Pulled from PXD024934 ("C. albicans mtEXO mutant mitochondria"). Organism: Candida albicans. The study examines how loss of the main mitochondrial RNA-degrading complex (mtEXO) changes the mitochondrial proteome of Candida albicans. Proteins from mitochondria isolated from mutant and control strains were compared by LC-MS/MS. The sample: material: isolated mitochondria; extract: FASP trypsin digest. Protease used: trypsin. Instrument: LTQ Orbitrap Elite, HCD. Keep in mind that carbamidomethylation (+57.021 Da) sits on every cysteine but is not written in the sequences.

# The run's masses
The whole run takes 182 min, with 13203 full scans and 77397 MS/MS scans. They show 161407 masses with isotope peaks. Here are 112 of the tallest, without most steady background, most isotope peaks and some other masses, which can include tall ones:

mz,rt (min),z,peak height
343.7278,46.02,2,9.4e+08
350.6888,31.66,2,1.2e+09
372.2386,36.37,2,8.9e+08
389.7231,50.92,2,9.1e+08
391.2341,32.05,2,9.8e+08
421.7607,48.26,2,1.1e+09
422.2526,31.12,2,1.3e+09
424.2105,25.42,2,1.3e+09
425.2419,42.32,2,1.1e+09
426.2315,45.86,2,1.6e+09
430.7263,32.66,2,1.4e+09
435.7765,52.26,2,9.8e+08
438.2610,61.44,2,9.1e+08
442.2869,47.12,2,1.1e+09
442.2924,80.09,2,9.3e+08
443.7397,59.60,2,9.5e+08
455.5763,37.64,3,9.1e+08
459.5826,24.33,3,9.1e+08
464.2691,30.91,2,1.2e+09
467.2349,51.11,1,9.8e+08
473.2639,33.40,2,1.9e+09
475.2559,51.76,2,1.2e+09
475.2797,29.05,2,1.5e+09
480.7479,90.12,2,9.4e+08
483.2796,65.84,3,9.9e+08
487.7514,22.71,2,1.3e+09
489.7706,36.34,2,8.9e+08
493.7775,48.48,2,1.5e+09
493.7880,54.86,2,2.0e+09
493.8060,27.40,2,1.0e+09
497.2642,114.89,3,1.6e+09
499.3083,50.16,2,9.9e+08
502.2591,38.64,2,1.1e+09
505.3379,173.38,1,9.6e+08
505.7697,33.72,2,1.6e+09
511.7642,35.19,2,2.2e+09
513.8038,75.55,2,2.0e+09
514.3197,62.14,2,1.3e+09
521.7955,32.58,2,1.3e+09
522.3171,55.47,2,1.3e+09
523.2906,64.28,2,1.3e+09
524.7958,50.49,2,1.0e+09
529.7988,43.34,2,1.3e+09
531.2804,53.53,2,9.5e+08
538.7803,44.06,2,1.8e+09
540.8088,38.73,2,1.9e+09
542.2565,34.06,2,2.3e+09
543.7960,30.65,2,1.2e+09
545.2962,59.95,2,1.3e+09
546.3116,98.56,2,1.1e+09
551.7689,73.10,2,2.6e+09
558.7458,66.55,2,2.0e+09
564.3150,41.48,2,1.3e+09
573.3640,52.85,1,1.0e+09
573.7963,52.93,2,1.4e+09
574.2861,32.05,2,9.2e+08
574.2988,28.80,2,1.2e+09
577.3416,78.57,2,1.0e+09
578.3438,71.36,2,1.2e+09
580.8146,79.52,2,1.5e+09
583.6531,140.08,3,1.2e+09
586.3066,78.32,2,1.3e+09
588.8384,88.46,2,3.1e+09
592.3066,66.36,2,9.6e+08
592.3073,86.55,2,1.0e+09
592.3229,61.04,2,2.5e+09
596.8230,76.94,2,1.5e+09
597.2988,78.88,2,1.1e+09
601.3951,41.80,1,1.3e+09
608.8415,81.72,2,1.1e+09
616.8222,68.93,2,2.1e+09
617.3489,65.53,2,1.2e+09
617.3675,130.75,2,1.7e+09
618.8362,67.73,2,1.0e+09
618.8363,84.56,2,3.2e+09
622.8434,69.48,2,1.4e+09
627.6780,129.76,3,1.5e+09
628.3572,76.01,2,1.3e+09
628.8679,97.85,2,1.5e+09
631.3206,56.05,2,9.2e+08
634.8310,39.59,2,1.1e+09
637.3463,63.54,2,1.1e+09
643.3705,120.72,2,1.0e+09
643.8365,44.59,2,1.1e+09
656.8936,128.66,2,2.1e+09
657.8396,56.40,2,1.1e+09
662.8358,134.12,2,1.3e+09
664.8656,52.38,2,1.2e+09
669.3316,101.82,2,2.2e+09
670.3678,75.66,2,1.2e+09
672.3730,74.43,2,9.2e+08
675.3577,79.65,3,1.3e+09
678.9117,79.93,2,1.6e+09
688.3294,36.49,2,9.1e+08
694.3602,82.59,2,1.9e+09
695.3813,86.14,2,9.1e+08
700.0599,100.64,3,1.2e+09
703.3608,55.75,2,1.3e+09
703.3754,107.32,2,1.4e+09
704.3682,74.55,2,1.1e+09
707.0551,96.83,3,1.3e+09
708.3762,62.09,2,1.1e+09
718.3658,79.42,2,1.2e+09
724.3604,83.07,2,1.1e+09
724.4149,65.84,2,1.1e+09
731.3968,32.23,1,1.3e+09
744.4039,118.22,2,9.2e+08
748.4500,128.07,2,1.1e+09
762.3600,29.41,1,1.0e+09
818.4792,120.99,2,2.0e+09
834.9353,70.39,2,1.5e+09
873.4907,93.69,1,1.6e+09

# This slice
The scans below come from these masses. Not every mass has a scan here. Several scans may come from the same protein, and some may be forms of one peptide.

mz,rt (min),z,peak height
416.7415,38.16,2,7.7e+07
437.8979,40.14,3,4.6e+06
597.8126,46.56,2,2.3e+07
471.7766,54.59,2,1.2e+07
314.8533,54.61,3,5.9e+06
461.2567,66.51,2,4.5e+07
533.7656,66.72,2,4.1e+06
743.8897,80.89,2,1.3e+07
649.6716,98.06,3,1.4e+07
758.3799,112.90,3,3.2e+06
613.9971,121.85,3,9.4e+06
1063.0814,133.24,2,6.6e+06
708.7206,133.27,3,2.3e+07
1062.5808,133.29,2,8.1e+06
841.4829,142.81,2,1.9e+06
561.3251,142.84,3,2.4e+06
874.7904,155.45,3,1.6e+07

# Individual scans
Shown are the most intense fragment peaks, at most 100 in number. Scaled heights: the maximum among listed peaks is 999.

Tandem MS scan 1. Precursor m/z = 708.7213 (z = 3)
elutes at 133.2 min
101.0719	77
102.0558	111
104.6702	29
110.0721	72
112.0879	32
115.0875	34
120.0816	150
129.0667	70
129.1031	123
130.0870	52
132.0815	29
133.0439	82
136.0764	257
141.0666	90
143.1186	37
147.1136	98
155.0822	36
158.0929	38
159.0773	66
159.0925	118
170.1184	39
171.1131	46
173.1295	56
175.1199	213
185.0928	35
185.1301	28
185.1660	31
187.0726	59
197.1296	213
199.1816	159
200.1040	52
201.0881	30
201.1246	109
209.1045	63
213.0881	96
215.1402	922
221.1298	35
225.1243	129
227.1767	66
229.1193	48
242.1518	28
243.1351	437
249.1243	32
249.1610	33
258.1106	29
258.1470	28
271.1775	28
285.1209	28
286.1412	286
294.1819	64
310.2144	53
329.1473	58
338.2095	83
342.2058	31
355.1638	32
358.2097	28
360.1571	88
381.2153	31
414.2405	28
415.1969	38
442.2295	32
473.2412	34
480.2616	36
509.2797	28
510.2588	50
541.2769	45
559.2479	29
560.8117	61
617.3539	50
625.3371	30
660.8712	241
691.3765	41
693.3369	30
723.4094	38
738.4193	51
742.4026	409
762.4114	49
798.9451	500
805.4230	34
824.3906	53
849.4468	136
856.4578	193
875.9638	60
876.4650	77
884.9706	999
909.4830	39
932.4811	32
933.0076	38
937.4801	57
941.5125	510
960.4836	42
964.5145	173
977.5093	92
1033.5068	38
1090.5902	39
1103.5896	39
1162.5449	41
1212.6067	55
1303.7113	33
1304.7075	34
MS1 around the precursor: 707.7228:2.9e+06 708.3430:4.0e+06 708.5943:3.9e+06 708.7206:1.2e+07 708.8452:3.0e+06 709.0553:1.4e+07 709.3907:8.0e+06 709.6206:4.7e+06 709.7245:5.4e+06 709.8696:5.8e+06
Annotation:
  102.06 a1
  112.09 immonium R-NH3
  136.08 immonium Y
  143.12 internal IG-CO
  158.09 y1-NH3
  171.11 internal IG
  173.13 internal SI-CO
  175.12 y1
  199.18 internal LI-CO
  201.12 internal SI
  215.14 a2
  225.12 b2-H2O
  227.18 internal LI
  229.12 internal DL
  243.14 b2
  271.18 y2-NH3
  286.14 internal IGD
  338.21 b3-H2O
  358.21 y3-NH3
  510.26 b5-H2O
  560.81 y9^2
  617.35 y10^2
  625.34 y5
  660.87 y11^2
  738.42 y6
  742.40 y12^2
  798.95 y13^2
  849.45 y7-H2O
  856.46 y14^2
  875.96 y15-H2O^2
  876.47 y15-H2O^2 isotope
  884.97 y15^2
  933.01 y16-NH3^2
  941.51 y16^2
  964.51 y8
  1103.59 y9-NH3
  1303.71 y11-NH3
  1304.71 y11-NH3 isotope
Peptide call: ELIGDLYSIRPELSYSLR (99%)
Protein: Proteasome regulatory particle lid subunit (RPN3, A0A1D8PD15)

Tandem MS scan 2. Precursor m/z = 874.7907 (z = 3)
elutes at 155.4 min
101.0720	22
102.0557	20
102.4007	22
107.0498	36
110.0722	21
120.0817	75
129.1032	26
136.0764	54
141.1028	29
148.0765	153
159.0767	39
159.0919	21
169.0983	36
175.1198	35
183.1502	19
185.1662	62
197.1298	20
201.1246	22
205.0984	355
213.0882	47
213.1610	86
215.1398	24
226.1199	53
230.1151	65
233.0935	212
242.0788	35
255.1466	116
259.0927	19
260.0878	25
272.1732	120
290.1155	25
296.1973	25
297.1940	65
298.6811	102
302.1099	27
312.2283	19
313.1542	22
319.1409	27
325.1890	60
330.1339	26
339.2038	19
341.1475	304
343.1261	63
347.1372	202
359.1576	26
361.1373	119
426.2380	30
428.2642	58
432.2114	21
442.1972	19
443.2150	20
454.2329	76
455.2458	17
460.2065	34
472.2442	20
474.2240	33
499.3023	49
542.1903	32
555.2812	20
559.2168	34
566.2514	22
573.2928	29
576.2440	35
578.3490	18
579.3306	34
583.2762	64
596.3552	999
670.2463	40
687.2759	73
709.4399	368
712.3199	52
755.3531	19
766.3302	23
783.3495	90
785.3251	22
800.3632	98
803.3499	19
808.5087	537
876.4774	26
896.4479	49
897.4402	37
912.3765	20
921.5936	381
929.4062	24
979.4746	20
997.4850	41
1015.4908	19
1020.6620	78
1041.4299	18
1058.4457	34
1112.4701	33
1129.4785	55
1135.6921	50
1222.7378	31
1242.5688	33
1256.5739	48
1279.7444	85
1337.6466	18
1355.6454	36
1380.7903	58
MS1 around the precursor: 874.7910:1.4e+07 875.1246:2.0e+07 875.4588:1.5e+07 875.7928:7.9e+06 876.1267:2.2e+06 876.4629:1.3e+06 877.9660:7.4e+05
Annotation: no ion series assigned
Peptide call: unidentified

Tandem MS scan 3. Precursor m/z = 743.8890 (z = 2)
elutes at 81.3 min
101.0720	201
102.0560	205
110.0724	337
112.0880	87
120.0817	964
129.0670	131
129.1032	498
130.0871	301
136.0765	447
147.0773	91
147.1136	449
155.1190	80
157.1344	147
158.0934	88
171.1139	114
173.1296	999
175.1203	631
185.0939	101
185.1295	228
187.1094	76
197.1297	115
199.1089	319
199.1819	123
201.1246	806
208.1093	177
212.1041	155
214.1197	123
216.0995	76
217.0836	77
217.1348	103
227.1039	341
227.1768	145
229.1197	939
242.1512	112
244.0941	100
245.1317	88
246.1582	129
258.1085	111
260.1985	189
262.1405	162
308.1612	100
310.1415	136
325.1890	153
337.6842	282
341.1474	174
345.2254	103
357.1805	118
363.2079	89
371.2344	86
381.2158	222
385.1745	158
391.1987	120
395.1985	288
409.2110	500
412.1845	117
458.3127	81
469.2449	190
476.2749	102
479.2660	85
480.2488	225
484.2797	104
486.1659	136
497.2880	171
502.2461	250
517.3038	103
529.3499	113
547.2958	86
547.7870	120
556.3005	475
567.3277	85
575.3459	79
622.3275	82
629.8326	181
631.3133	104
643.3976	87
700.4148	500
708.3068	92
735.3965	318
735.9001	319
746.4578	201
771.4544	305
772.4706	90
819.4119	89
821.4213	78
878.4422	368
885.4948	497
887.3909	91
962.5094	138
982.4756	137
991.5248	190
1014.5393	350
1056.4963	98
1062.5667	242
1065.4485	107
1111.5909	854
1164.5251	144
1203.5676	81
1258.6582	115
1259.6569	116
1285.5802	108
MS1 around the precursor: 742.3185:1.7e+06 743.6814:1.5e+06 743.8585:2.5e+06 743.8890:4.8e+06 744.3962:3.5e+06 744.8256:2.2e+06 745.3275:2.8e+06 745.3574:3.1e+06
Annotation:
  102.06 immonium E
  112.09 immonium R-NH3
  120.08 immonium F
  158.09 y1-NH3
  175.12 y1
  201.12 a2
  229.12 b2
  246.16 y2
  341.15 internal PEN
  345.23 y3
  412.18 internal PENA
  458.31 y4
  529.35 y5
  547.30 y11-H2O^2
  547.79 y11-NH3^2
  556.30 y11^2
  629.83 y12^2
  643.40 y6
  700.41 y7
  771.45 y8
  885.49 y9
  1014.54 y10
  1111.59 y11
  1258.66 y12
  1259.66 y12 isotope
Peptide call: VEFPENAGNALVAR (99%)
Protein: Proteasome regulatory particle lid subunit (RPN3, A0A1D8PD15)
Another precursor seems to contribute: QPTVAIGAQNVFDK (2+), giving y1 147.11, y2 262.14, y3 409.21, y5 622.33, y7 821.42, y8 878.44, y9 991.52, y10 1062.57

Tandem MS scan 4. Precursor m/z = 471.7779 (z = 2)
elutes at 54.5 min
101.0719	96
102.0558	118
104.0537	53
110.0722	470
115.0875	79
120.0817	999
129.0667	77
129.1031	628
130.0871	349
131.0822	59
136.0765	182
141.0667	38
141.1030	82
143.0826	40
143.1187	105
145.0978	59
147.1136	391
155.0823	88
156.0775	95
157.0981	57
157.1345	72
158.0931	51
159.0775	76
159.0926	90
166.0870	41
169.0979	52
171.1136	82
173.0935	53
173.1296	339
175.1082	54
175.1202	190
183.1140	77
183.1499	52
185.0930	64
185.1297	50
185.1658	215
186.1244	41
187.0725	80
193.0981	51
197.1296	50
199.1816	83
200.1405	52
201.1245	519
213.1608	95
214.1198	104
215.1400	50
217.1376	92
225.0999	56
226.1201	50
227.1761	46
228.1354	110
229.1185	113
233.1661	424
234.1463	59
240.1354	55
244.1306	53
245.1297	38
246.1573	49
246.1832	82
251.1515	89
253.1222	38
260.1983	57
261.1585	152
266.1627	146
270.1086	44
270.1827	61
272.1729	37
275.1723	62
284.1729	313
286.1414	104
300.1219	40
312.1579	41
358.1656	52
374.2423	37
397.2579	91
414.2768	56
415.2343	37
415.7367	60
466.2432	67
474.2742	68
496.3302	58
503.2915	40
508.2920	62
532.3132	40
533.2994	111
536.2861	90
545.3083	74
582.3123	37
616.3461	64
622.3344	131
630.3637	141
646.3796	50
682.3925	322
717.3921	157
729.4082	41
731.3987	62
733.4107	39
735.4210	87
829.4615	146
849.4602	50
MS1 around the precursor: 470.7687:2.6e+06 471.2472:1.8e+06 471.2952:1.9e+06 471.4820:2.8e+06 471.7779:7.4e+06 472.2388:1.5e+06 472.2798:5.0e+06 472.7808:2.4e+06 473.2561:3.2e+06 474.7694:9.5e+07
Annotation:
  102.06 immonium E
  110.07 immonium H
  120.08 immonium F
  129.10 y1-H2O
  130.09 y1-NH3
  147.11 y1
  233.17 a2
  261.16 b2
  266.16 y2-H2O
  284.17 y2
  286.14 internal GEV
  397.26 y3
  415.23 y7^2
  496.33 y4
  682.39 y6
  829.46 y7
Peptide call: LFGEVLHK (99%)
Protein: Proteasome regulatory particle lid subunit (RPN3, A0A1D8PD15)

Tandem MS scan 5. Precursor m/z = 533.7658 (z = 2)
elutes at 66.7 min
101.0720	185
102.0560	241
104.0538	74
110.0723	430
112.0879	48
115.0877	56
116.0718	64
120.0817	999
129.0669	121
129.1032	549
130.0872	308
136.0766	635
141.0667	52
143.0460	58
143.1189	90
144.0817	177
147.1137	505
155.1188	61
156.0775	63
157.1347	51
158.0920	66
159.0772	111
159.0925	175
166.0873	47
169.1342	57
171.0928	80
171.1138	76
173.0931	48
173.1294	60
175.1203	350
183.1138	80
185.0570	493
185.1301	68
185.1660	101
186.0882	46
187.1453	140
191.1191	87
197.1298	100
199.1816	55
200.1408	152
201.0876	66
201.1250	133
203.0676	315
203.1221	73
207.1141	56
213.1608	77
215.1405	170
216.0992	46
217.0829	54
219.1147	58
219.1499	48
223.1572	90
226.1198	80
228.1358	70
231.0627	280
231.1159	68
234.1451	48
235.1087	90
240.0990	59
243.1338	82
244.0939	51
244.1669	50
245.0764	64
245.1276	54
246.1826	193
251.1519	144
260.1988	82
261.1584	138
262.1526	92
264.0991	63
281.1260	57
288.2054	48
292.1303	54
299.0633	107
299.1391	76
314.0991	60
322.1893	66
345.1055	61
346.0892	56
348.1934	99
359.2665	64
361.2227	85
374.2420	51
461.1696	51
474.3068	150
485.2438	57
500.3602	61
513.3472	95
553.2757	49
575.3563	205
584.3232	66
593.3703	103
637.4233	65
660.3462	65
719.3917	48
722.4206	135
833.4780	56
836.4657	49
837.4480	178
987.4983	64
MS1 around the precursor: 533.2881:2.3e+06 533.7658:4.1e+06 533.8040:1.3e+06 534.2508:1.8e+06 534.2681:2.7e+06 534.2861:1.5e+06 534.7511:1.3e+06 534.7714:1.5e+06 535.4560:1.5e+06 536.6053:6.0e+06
Annotation:
  112.09 immonium R-NH3
  120.08 immonium F
  158.09 y1-NH3
  175.12 y1
  203.07 a2
  231.06 b2
  245.13 y2-NH3
  262.15 y2
  345.11 b3
  361.22 y3
  474.31 y4
  575.36 y5
  722.42 y6
  836.47 y7
Peptide call: DDNFTLVSR (99%)
Protein: Proteasome regulatory particle lid subunit (RPN3, A0A1D8PD15)

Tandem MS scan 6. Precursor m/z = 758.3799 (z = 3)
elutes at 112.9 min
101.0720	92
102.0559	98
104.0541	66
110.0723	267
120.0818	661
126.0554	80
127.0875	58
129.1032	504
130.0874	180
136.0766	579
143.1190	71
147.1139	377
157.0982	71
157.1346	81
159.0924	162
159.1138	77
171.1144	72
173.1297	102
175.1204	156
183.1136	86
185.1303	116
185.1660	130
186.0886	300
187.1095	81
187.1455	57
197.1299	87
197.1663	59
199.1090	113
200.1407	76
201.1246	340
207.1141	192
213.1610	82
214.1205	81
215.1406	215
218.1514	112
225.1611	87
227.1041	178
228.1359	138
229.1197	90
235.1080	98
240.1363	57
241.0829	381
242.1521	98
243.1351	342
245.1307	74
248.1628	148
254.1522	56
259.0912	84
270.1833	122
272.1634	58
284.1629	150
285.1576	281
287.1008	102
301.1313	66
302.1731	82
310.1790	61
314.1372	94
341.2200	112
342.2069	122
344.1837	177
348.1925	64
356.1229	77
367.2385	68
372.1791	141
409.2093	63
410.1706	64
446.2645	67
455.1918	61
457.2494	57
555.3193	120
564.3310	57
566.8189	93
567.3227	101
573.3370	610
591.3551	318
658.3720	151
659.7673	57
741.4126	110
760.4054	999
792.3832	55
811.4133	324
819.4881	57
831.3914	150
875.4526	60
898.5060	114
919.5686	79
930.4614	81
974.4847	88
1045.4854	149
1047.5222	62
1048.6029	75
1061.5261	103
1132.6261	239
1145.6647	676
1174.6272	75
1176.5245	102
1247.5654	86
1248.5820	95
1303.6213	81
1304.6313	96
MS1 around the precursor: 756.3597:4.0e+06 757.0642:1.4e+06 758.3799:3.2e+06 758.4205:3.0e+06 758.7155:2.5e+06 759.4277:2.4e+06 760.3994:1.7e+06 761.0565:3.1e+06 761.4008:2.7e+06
Annotation:
  101.07 immonium Q
  110.07 immonium H
  129.10 y1-H2O
  130.09 y1-NH3
  136.08 immonium Y
  147.11 y1
  287.10 b3
  348.19 y3
  356.12 b4-H2O
  455.19 b5-H2O
  811.41 y7
  974.48 y8
  1303.62 y11
  1304.63 y11 isotope
Peptide call: N(deam)GNSVLATVINNTYPQTHNSK (65%); NGN(deam)SVLATVINNTYPQTHNSK (10%)
Protein: Proteasome regulatory particle lid subunit (RPN3, A0A1D8PD15), if the peptide is right

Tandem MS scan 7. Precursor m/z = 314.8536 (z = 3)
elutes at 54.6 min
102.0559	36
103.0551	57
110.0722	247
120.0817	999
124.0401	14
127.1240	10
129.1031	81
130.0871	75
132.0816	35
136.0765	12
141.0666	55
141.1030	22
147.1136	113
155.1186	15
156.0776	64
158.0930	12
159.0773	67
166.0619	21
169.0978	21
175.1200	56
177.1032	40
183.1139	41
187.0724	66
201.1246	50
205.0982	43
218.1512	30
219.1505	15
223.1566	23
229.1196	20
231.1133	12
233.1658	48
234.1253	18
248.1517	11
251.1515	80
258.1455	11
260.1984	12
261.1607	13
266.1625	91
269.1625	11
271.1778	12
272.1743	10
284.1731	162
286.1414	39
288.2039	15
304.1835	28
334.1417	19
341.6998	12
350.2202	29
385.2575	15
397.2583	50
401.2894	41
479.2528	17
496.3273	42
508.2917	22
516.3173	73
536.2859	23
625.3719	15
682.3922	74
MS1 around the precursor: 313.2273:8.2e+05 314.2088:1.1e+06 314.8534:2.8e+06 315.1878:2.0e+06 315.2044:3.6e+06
The same neutral mass as scan 4, in a different charge state and at about the same time. Shared peaks include that scan's b2, y1, y2, y3, y4 and y6.
Annotation:
  102.06 immonium E
  110.07 immonium H
  120.08 immonium F
  129.10 y1-H2O
  130.09 y1-NH3
  147.11 y1
  159.08 internal GE-CO
  177.10 internal FG-CO
  187.07 internal GE
  201.12 internal EV-CO
  205.10 internal FG
  223.16 internal LH-CO
  229.12 internal EV
  233.17 a2
  251.15 internal LH
  261.16 b2
  266.16 y2-H2O
  284.17 y2
  286.14 internal GEV
  304.18 y5-H2O^2
  334.14 internal FGE
  341.70 y6^2
  350.22 internal VLH
  397.26 y3
  496.33 y4
  625.37 y5
  682.39 y6
Peptide call: LFGEVLHK (99%)
Protein: Proteasome regulatory particle lid subunit (RPN3, A0A1D8PD15)

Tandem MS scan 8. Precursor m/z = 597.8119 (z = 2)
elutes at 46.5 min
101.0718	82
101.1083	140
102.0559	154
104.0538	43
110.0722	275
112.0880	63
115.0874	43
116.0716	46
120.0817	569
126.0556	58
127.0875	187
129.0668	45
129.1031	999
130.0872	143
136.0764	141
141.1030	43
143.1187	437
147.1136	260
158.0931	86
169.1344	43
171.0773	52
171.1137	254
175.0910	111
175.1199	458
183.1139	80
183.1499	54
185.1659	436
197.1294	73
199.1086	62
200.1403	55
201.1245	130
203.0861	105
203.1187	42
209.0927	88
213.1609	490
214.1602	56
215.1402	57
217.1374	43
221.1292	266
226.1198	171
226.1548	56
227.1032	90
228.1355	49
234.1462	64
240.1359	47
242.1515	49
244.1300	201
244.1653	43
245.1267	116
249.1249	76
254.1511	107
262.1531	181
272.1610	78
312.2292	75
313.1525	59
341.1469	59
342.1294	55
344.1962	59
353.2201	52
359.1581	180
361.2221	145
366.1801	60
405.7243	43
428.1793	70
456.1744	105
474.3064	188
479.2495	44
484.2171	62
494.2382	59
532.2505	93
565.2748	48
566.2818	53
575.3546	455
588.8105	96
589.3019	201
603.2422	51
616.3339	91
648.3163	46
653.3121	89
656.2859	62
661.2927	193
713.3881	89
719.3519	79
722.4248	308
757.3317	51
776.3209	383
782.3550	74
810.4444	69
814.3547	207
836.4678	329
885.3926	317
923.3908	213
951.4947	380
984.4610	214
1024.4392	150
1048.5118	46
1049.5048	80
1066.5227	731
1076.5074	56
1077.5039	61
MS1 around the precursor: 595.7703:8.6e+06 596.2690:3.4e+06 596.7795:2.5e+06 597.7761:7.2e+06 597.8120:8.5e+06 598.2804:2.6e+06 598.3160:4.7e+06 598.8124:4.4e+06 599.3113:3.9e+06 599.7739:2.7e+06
Relative to scan 5, the neutral mass is about 128.09 Da heavier. The peaks in common include that scan's y1, y2, y3, y4, y5, y6 and y7. Moved by the same mass: that scan's b2 to 359.16 (b3 here).
Annotation:
  101.11 a1
  112.09 immonium R-NH3
  120.08 immonium F
  158.09 y1-NH3
  175.12 y1
  226.12 b2-H2O
  227.10 b2-NH3
  244.13 b2
  245.13 y2-NH3
  262.15 y2
  341.15 b3-H2O
  342.13 b3-NH3
  344.20 y3-NH3
  359.16 b3
  361.22 y3
  456.17 b4-NH3
  474.31 y4
  575.35 y5
  588.81 precursor-H2O^2
  589.30 precursor-NH3^2
  603.24 b5-NH3
  722.42 y6
  836.47 y7
  951.49 y8
  1048.51 y9-H2O
  1049.50 y9-NH3
  1066.52 y9
Peptide call: KDDNFTLVSR (99%)
Protein: Proteasome regulatory particle lid subunit (RPN3, A0A1D8PD15)
Another precursor seems to contribute: GLTFDENNER (2+), giving b2 171.11, b3 272.16, y4 532.25, y5 661.29, y6 776.32, y7 923.39, y8 1024.44

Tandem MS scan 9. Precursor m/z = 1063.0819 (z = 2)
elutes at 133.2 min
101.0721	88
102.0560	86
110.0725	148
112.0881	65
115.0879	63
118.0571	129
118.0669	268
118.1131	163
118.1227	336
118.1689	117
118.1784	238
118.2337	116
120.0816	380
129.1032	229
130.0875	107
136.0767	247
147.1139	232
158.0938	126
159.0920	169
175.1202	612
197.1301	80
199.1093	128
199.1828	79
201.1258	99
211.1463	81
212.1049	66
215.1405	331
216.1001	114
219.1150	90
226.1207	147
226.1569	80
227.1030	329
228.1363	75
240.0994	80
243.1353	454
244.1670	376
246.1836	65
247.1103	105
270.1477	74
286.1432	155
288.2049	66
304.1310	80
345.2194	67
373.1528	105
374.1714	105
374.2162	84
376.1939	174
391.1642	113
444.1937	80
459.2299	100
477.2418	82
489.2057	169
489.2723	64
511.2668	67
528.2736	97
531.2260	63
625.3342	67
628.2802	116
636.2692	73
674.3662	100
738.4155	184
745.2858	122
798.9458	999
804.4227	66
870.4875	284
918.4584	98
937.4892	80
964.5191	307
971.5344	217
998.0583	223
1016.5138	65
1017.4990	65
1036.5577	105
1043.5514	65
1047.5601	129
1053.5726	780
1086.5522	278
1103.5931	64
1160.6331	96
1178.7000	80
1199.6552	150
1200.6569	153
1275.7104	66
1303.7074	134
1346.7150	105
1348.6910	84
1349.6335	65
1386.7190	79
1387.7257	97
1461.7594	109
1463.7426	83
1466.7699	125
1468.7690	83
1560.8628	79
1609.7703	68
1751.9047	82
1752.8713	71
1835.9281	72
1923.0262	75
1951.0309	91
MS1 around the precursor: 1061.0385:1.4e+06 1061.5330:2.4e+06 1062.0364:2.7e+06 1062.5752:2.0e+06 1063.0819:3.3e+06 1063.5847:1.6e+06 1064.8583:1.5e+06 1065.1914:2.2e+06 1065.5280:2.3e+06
Annotation:
  102.06 a1
  112.09 immonium R-NH3
  136.08 immonium Y
  158.09 y1-NH3
  175.12 y1
  215.14 a2
  243.14 b2
  286.14 internal IGD
  288.20 y2
  528.27 b5
  625.33 y5
  738.42 y6
  798.95 y13^2
  804.42 b7
  964.52 y8
  998.06 y17^2
  1053.57 precursor-H2O^2
  1103.59 y9-NH3
  1160.63 b10
  1303.71 y11-NH3
  1386.72 b12
  1387.73 b12 isotope
  1466.77 y12-NH3
  1751.90 y15-NH3
Peptide call: ELIGDLYSIRPELSYSLR via the M+1 peak (99%)
Protein: Proteasome regulatory particle lid subunit (RPN3, A0A1D8PD15)

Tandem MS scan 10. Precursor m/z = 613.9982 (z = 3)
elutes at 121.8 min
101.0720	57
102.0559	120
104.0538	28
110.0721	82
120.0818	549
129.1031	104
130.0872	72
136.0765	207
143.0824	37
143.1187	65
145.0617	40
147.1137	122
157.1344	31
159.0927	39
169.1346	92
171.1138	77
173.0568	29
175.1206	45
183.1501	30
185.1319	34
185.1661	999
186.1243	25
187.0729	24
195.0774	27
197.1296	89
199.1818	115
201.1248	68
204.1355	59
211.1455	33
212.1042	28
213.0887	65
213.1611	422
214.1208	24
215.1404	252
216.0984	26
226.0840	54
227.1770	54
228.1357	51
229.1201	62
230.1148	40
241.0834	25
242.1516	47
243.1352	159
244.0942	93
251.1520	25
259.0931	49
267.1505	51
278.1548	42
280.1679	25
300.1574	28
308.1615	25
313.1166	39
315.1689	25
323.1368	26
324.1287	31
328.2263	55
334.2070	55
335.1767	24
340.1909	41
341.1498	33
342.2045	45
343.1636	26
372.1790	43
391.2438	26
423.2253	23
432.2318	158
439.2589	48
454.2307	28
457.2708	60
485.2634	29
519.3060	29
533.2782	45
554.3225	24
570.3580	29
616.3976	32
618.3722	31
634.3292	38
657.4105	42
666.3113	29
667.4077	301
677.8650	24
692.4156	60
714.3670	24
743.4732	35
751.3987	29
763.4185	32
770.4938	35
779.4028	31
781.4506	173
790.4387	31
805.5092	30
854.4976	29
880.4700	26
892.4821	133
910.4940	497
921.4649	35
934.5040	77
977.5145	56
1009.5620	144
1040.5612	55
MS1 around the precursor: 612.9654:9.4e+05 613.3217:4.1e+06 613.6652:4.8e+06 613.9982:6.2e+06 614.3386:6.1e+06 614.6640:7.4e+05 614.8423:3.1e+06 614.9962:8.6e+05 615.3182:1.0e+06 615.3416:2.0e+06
Annotation:
  101.07 immonium Q
  102.06 immonium E
  104.05 immonium M
  110.07 immonium H
  129.10 y1-H2O
  130.09 y1-NH3
  147.11 y1
  215.14 a2
  243.14 b2
  278.15 y2
  372.18 b3
  391.24 y3
  457.27 a4
  485.26 b4
  618.37 y5
  677.87 y12^2
  854.50 y7
  1040.56 y9
Peptide call: LEELNSLGEHVVQLMK via the M+1 peak (90%)
Protein: Proteasome regulatory particle lid subunit (RPN3, A0A1D8PD15)

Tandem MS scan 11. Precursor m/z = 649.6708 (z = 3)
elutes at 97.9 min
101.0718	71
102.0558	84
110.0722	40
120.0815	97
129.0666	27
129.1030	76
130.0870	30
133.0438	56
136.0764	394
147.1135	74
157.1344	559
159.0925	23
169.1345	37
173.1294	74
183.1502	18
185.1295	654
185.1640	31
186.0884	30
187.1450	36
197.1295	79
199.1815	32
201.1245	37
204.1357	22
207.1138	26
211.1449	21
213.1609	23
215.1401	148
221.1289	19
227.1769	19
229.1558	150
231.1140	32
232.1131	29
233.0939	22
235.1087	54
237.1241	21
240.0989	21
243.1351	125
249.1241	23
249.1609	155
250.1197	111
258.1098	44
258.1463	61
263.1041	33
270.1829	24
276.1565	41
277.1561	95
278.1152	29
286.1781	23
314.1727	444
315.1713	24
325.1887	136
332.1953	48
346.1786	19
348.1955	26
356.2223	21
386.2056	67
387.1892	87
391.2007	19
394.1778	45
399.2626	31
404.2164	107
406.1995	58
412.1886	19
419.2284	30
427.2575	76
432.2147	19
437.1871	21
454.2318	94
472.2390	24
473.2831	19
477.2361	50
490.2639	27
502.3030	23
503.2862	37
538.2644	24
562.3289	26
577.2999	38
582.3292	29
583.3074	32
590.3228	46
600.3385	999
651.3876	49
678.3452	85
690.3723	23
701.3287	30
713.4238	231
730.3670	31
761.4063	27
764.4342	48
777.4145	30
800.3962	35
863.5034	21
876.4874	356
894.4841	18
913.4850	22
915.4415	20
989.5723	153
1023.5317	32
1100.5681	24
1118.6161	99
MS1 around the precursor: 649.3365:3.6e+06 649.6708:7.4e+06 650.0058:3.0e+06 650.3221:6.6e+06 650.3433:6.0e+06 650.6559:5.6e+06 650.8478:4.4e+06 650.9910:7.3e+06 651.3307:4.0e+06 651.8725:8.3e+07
Annotation:
  101.07 immonium Q
  102.06 immonium E
  110.07 immonium H
  129.10 y1-H2O
  130.09 y1-NH3
  136.08 immonium Y
  147.11 y1
  250.12 a2
  258.15 y2-H2O
  276.16 y2
  278.12 b2
  391.20 b3
  477.24 b8-NH3^2
  690.37 y6
  761.41 y7
Peptide call: NYLLTHDISQASDLVEK via the M+1 peak (35%)
Protein: Proteasome regulatory particle lid subunit (RPN3, A0A1D8PD15), if the peptide is right

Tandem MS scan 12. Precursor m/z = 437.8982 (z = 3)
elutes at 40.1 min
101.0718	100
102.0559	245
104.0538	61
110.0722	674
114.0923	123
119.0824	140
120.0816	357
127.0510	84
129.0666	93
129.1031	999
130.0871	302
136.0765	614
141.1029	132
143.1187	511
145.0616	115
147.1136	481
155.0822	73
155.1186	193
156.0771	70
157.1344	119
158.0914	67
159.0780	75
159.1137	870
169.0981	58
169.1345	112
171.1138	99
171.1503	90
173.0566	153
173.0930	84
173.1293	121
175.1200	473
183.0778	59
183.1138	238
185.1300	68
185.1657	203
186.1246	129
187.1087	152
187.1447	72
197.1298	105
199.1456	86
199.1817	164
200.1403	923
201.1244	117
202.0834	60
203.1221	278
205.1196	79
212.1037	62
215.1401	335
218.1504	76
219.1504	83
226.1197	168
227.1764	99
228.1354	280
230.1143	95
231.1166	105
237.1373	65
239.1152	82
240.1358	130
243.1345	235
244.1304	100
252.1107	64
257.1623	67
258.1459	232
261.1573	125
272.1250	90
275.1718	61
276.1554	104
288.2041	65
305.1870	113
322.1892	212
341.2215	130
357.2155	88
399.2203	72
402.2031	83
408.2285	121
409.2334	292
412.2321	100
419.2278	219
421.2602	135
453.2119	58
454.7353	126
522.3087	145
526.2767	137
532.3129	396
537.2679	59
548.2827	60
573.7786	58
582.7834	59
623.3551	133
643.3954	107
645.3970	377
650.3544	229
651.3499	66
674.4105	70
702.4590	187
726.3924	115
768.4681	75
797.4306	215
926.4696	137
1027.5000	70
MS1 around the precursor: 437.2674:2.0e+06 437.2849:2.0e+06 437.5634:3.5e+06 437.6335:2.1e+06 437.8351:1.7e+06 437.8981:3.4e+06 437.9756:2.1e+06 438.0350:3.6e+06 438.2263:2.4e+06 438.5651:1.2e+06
Annotation:
  101.07 immonium Q
  102.06 immonium E
  110.07 immonium H
  129.10 y1-H2O
  130.09 y1-NH3
  145.06 a2
  147.11 y1
  173.06 b2
  244.13 a3
  257.16 y2-H2O
  258.15 y2-NH3
  272.13 b3
  275.17 y2
  399.22 y7^2
  412.23 y3
  454.74 y8-H2O^2
  526.28 y4
  573.78 b11-H2O^2
  582.78 b11^2
  726.39 y6
  797.43 y7
  926.47 y8
Peptide call: DGVIEASINHQK via the M+1 peak (99%)
Protein: Proteasome regulatory particle lid subunit (RPN3, A0A1D8PD15)

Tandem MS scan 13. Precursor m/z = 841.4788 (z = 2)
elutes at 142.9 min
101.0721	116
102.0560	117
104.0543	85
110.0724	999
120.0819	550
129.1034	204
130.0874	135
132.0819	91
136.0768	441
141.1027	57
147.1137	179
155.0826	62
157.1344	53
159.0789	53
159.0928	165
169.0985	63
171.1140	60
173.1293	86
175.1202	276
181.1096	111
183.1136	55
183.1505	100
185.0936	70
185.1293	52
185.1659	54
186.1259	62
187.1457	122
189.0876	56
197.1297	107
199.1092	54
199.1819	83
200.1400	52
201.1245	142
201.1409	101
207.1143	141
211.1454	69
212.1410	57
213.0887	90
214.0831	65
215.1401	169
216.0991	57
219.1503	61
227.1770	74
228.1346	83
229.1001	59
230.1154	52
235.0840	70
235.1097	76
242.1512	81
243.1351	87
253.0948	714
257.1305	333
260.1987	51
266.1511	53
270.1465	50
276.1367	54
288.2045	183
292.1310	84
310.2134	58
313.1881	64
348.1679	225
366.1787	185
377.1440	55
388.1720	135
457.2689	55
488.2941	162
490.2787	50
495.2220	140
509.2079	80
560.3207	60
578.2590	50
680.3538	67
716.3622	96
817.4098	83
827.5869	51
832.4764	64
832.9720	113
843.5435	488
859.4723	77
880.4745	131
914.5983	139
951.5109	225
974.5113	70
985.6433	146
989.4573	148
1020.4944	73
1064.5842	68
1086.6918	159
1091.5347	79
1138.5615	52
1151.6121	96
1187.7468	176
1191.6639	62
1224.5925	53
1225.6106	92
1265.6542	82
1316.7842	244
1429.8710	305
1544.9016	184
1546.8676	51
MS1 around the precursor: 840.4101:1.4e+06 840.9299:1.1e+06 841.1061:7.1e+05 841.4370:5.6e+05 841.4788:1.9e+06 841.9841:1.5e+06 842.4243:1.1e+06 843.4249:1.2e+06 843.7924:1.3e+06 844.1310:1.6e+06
Annotation:
  102.06 immonium E
  110.07 immonium H
  175.12 y1
  235.08 b2-H2O
  253.09 b2
  288.20 y2
  348.17 b3-H2O
  366.18 b3
  495.22 b4
  578.26 b5-H2O
  832.48 precursor-H2O^2
  832.97 precursor-NH3^2
  914.60 y8
  985.64 y9
  1086.69 y10
  1187.75 y11
  1316.78 y12
  1429.87 y13
  1544.90 y14
Peptide call: HDIETTASVITLLLR (99%)
Protein: Proteasome regulatory particle lid subunit (RPN3, A0A1D8PD15)

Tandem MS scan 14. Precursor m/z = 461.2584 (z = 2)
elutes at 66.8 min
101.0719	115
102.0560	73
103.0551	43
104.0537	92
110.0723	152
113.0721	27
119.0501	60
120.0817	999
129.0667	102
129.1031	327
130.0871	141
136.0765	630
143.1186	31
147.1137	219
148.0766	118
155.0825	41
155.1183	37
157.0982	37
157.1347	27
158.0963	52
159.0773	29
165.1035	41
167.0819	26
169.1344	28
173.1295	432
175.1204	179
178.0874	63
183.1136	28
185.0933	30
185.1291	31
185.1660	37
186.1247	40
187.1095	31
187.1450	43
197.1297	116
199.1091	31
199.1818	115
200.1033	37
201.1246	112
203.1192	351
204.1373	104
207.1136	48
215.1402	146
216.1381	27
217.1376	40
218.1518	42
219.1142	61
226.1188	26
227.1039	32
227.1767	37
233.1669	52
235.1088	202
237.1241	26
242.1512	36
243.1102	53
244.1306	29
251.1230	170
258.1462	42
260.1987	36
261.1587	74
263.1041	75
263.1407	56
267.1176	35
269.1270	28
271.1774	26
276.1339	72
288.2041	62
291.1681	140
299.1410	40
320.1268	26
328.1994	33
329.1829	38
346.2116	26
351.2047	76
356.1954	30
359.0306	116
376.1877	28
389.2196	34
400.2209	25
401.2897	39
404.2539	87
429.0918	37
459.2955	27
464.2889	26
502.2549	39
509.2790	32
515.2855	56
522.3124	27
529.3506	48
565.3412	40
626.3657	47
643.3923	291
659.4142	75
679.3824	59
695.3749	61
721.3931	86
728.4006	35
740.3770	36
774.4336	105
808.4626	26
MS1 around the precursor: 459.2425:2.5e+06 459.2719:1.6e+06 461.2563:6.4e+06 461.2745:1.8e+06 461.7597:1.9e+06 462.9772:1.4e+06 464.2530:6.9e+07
Annotation:
  101.07 immonium Q
  120.08 immonium F
  129.10 y1-H2O
  130.09 y1-NH3
  147.11 y1
  173.13 a2
  183.11 b2-H2O
  201.12 b2
  218.15 y2
  328.20 y3-H2O
  329.18 y3-NH3
  346.21 y3
  376.19 internal LDF
  389.22 internal FIQ
  459.30 y4
  721.39 y6
Peptide call: SLDFIQAK (70%)
Protein: Proteasome regulatory particle lid subunit (RPN3, A0A1D8PD15), if the peptide is right

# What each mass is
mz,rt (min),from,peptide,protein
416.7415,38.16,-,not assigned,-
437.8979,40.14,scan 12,DGVIEASINHQK via the M+1 peak,RPN3
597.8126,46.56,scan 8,KDDNFTLVSR,RPN3
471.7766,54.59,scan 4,LFGEVLHK,RPN3
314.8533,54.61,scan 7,LFGEVLHK,RPN3
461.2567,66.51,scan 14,SLDFIQAK (uncertain),"RPN3, if the peptide is right"
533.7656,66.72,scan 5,DDNFTLVSR,RPN3
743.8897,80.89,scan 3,VEFPENAGNALVAR,RPN3
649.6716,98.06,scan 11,NYLLTHDISQASDLVEK via the M+1 peak (only a guess),"RPN3, if the peptide is right"
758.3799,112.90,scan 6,N(deam)GNSVLATVINNTYPQTHNSK (uncertain),"RPN3, if the peptide is right"
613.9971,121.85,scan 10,LEELNSLGEHVVQLMK via the M+1 peak,RPN3
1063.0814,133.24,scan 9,ELIGDLYSIRPELSYSLR via the M+1 peak,RPN3
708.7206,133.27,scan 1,ELIGDLYSIRPELSYSLR,RPN3
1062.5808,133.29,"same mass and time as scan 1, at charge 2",ELIGDLYSIRPELSYSLR,RPN3
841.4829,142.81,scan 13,HDIETTASVITLLLR,RPN3
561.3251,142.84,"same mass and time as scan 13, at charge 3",HDIETTASVITLLLR,RPN3
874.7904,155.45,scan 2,not assigned,-

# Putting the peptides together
- Scans 1, 3, 4, 5, 7, 8, 9, 10, 12 and 13: 8 peptides of Proteasome regulatory particle lid subunit (RPN3, A0A1D8PD15). These scans cover residues 132-147, 170-187, 193-207, 225-238, 324-331, 338-347 and 394-405 of its 481 residues. Scans 6, 11 and 14 may belong here too.